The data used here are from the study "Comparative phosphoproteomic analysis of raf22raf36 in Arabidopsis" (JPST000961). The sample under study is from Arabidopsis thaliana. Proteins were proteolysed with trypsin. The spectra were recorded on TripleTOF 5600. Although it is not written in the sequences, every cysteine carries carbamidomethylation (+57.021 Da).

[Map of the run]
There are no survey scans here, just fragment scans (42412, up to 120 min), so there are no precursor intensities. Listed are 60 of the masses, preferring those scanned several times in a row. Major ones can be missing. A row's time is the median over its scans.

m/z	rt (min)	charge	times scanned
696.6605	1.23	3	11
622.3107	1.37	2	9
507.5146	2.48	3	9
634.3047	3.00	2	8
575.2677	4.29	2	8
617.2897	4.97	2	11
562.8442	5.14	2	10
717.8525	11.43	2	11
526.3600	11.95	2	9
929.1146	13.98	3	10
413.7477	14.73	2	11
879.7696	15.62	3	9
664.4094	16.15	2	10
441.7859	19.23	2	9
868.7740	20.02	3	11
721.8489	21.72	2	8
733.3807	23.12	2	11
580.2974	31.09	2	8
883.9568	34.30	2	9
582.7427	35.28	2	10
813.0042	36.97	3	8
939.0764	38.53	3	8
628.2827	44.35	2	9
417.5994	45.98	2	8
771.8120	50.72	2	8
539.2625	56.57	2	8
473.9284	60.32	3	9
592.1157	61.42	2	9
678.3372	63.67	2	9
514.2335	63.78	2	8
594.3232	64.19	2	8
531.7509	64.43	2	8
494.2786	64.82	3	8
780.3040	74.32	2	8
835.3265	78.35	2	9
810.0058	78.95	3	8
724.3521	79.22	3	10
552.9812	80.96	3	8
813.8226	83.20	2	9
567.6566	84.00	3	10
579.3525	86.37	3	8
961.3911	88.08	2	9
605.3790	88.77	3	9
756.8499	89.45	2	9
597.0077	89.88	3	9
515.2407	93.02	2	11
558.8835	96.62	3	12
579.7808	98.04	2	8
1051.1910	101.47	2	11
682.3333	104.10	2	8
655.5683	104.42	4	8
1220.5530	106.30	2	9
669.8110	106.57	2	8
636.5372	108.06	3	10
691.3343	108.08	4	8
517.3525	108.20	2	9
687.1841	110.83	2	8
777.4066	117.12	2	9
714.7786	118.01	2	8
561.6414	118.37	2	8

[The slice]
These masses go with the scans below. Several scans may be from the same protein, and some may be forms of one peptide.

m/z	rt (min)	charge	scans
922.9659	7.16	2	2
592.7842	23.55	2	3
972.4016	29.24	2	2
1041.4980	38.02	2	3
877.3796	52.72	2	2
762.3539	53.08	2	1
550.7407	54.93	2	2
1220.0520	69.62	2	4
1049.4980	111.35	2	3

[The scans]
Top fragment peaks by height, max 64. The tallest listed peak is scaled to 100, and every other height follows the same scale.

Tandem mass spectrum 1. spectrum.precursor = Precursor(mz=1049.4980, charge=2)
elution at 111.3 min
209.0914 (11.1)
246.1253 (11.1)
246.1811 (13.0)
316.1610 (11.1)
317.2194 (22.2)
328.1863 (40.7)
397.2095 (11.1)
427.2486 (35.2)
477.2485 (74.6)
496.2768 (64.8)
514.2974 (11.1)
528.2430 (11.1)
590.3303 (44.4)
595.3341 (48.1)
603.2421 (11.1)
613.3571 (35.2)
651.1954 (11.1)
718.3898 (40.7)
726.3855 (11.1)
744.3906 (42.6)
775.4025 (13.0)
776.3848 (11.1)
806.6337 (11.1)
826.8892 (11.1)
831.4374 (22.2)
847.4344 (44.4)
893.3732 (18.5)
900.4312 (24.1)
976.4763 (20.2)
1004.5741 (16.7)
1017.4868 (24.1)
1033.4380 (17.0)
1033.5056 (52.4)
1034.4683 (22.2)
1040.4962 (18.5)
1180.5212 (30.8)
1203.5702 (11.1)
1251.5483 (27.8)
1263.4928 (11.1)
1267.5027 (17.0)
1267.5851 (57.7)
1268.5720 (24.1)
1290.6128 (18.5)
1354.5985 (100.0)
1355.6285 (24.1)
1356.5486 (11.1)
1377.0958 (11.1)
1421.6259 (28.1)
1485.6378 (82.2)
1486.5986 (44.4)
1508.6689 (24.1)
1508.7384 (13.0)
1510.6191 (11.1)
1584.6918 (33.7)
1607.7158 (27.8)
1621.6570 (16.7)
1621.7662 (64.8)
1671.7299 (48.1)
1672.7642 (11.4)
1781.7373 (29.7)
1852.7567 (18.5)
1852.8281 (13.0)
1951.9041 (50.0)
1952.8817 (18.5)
Proposed peptides:
* DIVVSVMSSM(+15.99)GEEQICAVK: 0.99
Annotated peaks:
246.18 y2
317.22 y3
477.25 y4
590.33 y5
718.39 y6
847.43 y7
976.48 y8
1033.51 y9
1180.52 y10
1267.59 y11
1354.60 y12
1485.64 y13
1584.69 y14
1671.73 y15
328.19 b3
427.25 b4
514.30 b5
613.36 b6
744.39 b7
831.44 b8
1251.55 b12
1508.67 b14
1621.77 b15
1781.74 b16
1852.83 b17
1951.90 b18
1203.57 y11-CH4SO
1290.61 y12-CH4SO
1421.63 y13-CH4SO
496.28 b5-H2O
595.33 b6-H2O
726.39 b7-H2O
900.43 b9-H2O
1017.49 p-CH4SO++
1040.50 p-H2O++
1268.57 y11 isotope
1952.88 b18 isotope

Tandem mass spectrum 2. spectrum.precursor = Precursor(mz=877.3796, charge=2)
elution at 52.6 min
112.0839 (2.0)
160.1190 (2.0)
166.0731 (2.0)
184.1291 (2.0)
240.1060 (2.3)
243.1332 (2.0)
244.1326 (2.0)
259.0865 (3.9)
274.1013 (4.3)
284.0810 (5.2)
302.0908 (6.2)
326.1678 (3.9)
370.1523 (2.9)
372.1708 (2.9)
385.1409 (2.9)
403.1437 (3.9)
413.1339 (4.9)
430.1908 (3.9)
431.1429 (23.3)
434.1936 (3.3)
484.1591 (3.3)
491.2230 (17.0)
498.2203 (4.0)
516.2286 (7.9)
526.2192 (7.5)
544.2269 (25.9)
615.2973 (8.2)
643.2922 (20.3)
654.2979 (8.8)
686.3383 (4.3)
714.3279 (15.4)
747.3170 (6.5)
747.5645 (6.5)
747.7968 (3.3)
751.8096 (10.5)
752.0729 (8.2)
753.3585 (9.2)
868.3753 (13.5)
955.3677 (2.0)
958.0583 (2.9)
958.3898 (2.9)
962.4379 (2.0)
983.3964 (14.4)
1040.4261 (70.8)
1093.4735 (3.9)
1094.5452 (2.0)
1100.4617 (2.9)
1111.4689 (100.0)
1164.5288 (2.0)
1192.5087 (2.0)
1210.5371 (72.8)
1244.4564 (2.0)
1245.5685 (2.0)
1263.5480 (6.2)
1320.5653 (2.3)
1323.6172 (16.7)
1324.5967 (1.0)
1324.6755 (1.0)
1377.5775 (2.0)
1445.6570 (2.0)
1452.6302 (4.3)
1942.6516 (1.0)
Proposed peptides:
* AGDKDGVAYT(+79.97)LVT(+79.97)QR: 0.25
* AGDKDGVAY(+79.97)TLVT(+79.97)QR: 0.20
* AGDKDGVAY(+79.97)T(+79.97)LVTQR: 0.10
Annotated peaks (best match):
1040.43 y7
1111.47 y8
1210.54 y9
372.17 b4
544.23 b6
643.29 b7
714.33 b8
1093.47 y8-H2O
1192.51 y9-H2O
747.32 y12-NH3++
526.22 b6-H2O
430.19 b9-H2O++
615.30 a7
686.34 a8
868.38 p-H2O++
244.13 internal DK
112.08 R-NH3 immonium

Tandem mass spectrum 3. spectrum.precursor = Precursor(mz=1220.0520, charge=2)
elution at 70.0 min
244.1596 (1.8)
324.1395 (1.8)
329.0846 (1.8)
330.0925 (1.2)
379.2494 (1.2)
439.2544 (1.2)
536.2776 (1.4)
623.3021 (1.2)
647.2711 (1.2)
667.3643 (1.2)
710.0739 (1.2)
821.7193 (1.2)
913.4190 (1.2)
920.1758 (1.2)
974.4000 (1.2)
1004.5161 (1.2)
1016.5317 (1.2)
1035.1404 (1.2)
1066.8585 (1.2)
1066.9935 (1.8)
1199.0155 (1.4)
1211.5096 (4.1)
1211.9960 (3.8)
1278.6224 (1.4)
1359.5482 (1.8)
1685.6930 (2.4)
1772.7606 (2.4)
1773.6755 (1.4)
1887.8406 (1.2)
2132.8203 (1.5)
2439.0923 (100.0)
Proposed peptides:
* LPLDIDSPTQSENSSSSQQT(+79.97)PK: 0.20
* LPLDIDSPTQSENSSSS(+79.97)QQTPK: 0.10
* LPLDIDSPTQSENSSS(+79.97)SQQTPK: 0.05
* LPLDIDSPTQSENSS(+79.97)SSQQTPK: 0.05
Annotated peaks (best match):
244.16 y2
1359.55 y12
1685.69 y15
1772.76 y16
439.25 b4
667.36 b6
1278.62 b12-H2O
1211.51 p-NH3++
2439.09 p
1212.00 p-NH3++ isotope

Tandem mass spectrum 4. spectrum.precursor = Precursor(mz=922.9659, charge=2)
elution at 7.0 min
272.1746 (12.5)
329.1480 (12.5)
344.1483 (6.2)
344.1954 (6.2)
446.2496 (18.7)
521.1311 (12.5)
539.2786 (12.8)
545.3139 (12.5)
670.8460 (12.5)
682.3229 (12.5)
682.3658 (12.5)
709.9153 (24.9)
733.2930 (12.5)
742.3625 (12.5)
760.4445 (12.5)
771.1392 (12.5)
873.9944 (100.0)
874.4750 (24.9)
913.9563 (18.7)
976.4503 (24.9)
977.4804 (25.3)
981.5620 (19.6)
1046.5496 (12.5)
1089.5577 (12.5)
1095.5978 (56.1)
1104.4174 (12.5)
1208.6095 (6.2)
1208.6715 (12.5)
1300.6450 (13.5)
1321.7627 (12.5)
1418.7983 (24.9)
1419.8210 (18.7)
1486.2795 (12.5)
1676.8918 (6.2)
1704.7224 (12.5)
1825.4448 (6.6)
Proposed peptides:
* S(+79.97)ASTPLLNSLVHVSSPR: 0.45
* SAS(+79.97)TPLLNSLVHVSSPR: 0.40
* SAST(+79.97)PLLNSLVHVSSPR: 0.15
Annotated peaks (best match):
272.17 y2
446.25 y4
545.31 y5
682.37 y6
981.56 y9
1095.60 y10
1208.67 y11
1321.76 y12
1418.80 y13
709.92 y13++
760.44 y14++
1300.65 b12
329.15 b4-H3PO4
539.28 b6-H3PO4
873.99 p-H3PO4++
913.96 p-H2O++
1419.82 y13 isotope

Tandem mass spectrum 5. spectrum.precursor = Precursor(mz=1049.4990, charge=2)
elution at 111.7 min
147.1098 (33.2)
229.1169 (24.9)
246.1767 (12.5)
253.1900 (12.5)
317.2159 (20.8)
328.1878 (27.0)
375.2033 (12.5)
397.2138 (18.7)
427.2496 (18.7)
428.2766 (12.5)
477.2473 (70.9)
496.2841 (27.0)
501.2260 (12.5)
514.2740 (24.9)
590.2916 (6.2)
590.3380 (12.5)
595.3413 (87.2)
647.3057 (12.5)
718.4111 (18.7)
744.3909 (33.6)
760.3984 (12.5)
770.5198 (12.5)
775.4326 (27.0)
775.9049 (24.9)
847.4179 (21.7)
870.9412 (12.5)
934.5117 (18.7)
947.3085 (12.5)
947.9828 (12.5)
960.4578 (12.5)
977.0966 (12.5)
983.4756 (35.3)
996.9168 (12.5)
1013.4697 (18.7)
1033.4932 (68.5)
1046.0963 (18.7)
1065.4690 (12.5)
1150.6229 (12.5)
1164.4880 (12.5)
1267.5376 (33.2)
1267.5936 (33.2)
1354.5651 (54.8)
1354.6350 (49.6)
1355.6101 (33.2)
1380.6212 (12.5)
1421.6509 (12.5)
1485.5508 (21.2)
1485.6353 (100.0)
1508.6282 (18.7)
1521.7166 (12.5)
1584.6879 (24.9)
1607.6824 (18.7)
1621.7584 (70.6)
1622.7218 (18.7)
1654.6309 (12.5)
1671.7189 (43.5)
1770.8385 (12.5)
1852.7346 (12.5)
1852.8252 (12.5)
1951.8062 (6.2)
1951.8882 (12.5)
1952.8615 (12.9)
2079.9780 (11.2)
The same precursor as scan 1 and at about the same time. Recurring here: that scan's y4, y5, y7, y9, y11, y13, y14 and y15.
Proposed peptides:
* DIVVSVMSSM(+15.99)GEEQICAVK: 0.99
Annotated peaks:
147.11 y1
246.18 y2
317.22 y3
477.25 y4
590.34 y5
718.41 y6
847.42 y7
1033.49 y9
1267.59 y11
1354.57 y12
1485.64 y13
1584.69 y14
1671.72 y15
1770.84 y16
229.12 b2
328.19 b3
427.25 b4
514.27 b5
744.39 b7
1065.47 b10
1380.62 b13
1508.63 b14
1621.76 b15
1852.83 b17
1951.89 b18
983.48 y18-NH3++
496.28 b5-H2O
595.34 b6-H2O
1952.86 b18 isotope

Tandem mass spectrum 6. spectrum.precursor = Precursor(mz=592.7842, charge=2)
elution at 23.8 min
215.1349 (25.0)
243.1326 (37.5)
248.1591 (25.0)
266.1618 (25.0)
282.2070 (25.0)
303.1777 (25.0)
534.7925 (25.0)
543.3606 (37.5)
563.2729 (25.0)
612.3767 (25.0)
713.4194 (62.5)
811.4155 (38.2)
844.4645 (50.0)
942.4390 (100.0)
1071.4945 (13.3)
Proposed peptides:
* IEMTS(+79.97)PVVTK: 0.98
Annotated peaks:
248.16 y2
543.36 y5
811.42 y7
942.44 y8
1071.49 y9
243.13 b2
612.38 y6-H3PO4
713.42 y7-H3PO4
844.46 y8-H3PO4
215.13 a2

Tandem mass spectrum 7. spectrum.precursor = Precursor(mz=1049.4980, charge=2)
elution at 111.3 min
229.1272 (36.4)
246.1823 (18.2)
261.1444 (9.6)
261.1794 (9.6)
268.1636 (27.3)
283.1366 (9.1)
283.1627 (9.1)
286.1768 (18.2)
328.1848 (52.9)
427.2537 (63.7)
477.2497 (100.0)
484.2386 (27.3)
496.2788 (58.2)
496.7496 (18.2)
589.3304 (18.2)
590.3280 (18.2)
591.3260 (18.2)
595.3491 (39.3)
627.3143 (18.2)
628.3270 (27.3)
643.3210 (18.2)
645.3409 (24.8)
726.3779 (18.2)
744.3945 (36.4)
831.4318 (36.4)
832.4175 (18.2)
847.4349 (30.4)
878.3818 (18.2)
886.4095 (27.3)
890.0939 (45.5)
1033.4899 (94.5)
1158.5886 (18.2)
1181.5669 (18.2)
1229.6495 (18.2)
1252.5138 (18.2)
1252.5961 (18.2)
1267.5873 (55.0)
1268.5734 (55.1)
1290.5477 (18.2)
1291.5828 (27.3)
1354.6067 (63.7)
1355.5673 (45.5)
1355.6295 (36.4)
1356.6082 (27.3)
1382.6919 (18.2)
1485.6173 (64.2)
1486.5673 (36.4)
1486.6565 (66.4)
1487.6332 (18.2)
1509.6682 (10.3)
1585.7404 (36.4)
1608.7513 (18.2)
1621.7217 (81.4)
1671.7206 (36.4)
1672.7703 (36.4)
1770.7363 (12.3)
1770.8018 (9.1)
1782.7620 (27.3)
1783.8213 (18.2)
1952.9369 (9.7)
The same precursor as scan 1 and at about the same time. Shared peaks include scan 1's y4, y5, y7, y9, y11, y12, y13 and y15.
Proposed peptides:
* DIVVSVMSSM(+15.99)GEEQICAVK: 0.99
Annotated peaks:
246.18 y2
477.25 y4
590.33 y5
847.43 y7
1033.49 y9
1267.59 y11
1354.61 y12
1485.62 y13
1671.72 y15
1770.80 y16
229.13 b2
328.18 b3
427.25 b4
744.39 b7
831.43 b8
1621.72 b15
496.28 b5-H2O
595.35 b6-H2O
726.38 b7-H2O
268.16 internal VVS-H2O
286.18 internal VVS
1268.57 y11 isotope
1355.63 y12 isotope

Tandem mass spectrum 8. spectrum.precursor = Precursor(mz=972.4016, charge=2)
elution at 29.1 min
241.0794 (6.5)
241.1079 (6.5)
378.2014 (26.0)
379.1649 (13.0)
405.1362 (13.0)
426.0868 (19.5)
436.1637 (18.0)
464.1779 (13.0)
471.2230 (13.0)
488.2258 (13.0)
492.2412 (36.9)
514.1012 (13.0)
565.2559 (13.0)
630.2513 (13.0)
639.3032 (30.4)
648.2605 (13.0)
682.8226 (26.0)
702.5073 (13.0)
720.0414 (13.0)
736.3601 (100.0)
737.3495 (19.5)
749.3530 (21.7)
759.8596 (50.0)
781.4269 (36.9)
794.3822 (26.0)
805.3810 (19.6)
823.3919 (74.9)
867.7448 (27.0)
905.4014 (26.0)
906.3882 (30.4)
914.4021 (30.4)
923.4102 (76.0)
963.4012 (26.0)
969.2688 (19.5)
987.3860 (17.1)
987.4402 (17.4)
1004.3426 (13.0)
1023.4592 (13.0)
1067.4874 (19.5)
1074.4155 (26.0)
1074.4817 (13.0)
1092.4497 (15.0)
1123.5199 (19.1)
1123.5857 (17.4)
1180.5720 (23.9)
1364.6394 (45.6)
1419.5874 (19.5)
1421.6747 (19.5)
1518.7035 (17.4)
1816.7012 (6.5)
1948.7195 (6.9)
Proposed peptides:
* EES(+79.97)PGPSGGGSVSPFNSSGK: 0.99
Annotated peaks:
378.20 y4
492.24 y5
639.30 y6
736.36 y7
823.39 y8
1123.52 y12
1180.57 y13
1364.64 y15
682.82 y15++
1421.67 y16
1518.70 y17
759.86 y17++
426.09 b3
805.38 y8-H2O
905.40 y9-NH3
794.38 y18-H3PO4++
241.08 b2-H2O
1004.34 b11-H2O
1023.46 b12-H3PO4
923.41 p-H3PO4++
963.40 p-H2O++

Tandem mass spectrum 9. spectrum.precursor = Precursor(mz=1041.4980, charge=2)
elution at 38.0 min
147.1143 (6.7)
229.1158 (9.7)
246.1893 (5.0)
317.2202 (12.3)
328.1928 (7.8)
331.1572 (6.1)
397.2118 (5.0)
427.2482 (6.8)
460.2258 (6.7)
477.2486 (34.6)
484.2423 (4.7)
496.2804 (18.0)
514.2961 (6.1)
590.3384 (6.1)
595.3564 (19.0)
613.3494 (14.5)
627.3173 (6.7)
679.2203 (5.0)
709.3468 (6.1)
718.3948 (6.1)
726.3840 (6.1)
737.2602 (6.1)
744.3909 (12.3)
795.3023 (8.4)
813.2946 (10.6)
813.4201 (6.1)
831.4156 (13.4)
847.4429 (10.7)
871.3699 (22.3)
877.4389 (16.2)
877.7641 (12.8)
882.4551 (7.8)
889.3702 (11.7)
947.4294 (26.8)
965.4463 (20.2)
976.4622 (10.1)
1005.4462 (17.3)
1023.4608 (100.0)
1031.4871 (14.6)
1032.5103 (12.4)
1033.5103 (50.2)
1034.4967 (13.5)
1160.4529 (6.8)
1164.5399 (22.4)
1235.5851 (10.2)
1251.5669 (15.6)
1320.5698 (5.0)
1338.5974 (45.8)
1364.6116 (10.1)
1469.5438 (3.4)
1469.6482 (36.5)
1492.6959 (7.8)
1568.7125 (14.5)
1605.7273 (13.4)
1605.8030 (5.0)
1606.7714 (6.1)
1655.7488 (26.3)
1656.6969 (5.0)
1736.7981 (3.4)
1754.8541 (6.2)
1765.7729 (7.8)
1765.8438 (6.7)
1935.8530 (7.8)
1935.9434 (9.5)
Compared with scan 1, the neutral mass is about 16.00 Da lighter. The peaks in common include scan 1's b7, y3, y4, y5, y6, y7, y8 and y9. Moved by the same mass: scan 1's b14 to 1492.70, b16 to 1765.77, y10 to 1164.54, y11 to 1251.57, y12 to 1338.60.
Proposed peptides:
* DIVVSVMSSMGEEQICAVK: 0.99
Annotated peaks:
147.11 y1
246.19 y2
317.22 y3
477.25 y4
590.34 y5
718.39 y6
847.44 y7
976.46 y8
1033.51 y9
1164.54 y10
1251.57 y11
1338.60 y12
1469.65 y13
1568.71 y14
1655.75 y15
1754.85 y16
229.12 b2
328.19 b3
427.25 b4
514.30 b5
613.35 b6
744.39 b7
831.42 b8
1235.59 b12
1364.61 b13
1492.70 b14
1605.73 b15
1765.77 b16
1935.85 b18
460.23 y4-NH3
1320.57 y12-H2O
1736.80 y16-H2O
496.28 b5-H2O
595.36 b6-H2O
726.38 b7-H2O
813.42 b8-H2O
1031.49 b10-H2O
1032.51 p-H2O++
1034.50 y9 isotope

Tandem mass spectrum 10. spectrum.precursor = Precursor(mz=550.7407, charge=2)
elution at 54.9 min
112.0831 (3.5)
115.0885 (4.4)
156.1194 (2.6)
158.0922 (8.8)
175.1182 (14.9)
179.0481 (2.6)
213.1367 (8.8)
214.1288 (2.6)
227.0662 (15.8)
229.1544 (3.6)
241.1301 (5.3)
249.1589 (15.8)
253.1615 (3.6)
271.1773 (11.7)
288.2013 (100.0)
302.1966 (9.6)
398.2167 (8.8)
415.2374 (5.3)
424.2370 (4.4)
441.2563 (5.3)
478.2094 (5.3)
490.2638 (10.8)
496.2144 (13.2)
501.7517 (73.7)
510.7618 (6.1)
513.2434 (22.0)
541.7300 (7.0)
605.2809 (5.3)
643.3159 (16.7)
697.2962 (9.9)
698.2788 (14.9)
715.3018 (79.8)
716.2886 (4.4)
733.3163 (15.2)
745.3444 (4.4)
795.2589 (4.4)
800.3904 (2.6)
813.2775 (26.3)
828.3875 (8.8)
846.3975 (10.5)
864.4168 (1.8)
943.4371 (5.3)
Proposed peptides:
* RTAS(+79.97)DSDLR: 0.95
Annotated peaks:
175.12 y1
288.20 y2
490.26 y4
605.28 y5
813.28 b7
158.09 y1-NH3
271.18 y2-NH3
745.34 y7-H3PO4
846.40 y8-H3PO4
241.13 b2-NH3
398.22 b4-H3PO4
513.24 b5-H3PO4
715.30 b7-H3PO4
795.26 b7-H2O
828.39 b8-H3PO4
501.75 p-H3PO4++
541.73 p-H2O++
112.08 R-NH3 immonium

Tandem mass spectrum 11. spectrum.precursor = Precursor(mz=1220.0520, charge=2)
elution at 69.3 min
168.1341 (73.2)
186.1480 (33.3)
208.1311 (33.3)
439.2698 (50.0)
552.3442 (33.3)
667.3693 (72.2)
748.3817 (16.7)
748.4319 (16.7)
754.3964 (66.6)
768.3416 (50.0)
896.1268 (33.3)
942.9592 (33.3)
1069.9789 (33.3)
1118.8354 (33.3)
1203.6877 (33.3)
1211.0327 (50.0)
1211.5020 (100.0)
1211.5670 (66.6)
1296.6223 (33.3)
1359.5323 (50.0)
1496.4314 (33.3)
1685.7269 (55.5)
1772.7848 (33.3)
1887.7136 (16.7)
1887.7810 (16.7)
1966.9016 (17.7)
Proposed peptides:
* LPLDIDSPTQSENSSSSQQT(+79.97)PK: 0.65
* LPLDIDSPTQSENSSSS(+79.97)QQTPK: 0.10
* LPLDIDSPTQSENSSS(+79.97)SQQTPK: 0.05
* LPLDIDSPTQSENSS(+79.97)SSQQTPK: 0.05
Annotated peaks (best match):
768.34 y6
1359.53 y12
1685.73 y15
1772.78 y16
1887.78 y17
439.27 b4
552.34 b5
667.37 b6
754.40 b7
1296.62 b12
1211.03 p-H2O++
1211.57 p-NH3++

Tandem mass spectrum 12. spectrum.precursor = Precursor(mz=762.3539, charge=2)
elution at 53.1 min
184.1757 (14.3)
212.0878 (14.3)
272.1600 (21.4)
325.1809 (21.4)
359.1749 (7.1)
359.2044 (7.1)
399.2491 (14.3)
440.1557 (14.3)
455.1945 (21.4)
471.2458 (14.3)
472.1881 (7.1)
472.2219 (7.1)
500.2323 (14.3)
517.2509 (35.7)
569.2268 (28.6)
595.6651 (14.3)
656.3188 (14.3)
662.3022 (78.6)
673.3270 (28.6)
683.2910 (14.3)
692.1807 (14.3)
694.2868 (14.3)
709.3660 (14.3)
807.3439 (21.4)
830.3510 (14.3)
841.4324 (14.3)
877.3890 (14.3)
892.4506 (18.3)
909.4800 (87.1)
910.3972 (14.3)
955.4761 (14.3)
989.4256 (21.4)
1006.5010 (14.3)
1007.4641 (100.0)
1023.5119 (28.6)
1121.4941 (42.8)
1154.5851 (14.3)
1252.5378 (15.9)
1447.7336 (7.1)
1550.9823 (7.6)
Proposed peptides:
* SALMNPNLNPTGS(+79.97)K: 0.85
* SALMNPNLNPT(+79.97)GSK: 0.15
Annotated peaks (best match):
472.19 y4
569.23 y5
683.29 y6
910.40 y8
1007.46 y9
1121.49 y10
1252.54 y11
272.16 b3
517.25 b5
841.43 b8
955.48 b9
471.25 y5-H3PO4
909.48 y9-H3PO4
989.43 y9-H2O
1023.51 y10-H3PO4
1154.59 y11-H3PO4
500.23 b5-NH3
359.17 internal LMN

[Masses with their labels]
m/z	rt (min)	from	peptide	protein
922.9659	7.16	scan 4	S(+79.97)ASTPLLNSLVHVSSPR (site uncertain)	Tetratricopeptide repeat (TPR)-like superfamily protein (F4K464)
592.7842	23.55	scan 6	IEMTS(+79.97)PVVTK	SOUL-1
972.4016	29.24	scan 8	EES(+79.97)PGPSGGGSVSPFNSSGK	At2g38610
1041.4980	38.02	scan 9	DIVVSVMSSMGEEQICAVK	ELF5A-2
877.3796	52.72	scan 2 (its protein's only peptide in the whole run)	AGDKDGVAYT(+79.97)LVT(+79.97)QR (only a guess)	RNA helicase (A0A178VTT4), if the peptide is right (rests on one peptide)
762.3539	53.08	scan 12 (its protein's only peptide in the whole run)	SALMNPNLNPTGS(+79.97)K (site uncertain)	ENAP1 (rests on one peptide)
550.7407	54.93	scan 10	RTAS(+79.97)DSDLR	Tetratricopeptide repeat (TPR)-like superfamily protein (F4K464)
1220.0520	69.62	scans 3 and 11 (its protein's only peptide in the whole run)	LPLDIDSPTQSENSSSSQQT(+79.97)PK (site uncertain)	F17J6.9 (rests on one peptide)
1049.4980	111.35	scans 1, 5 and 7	DIVVSVMSSM(+15.99)GEEQICAVK	ELF5A-2

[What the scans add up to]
- Scans 4 and 10: 2 peptides of Tetratricopeptide repeat (TPR)-like superfamily protein (At5g20190, F4K464). These scans cover residues 5-21 and 68-76 of its 290 residues.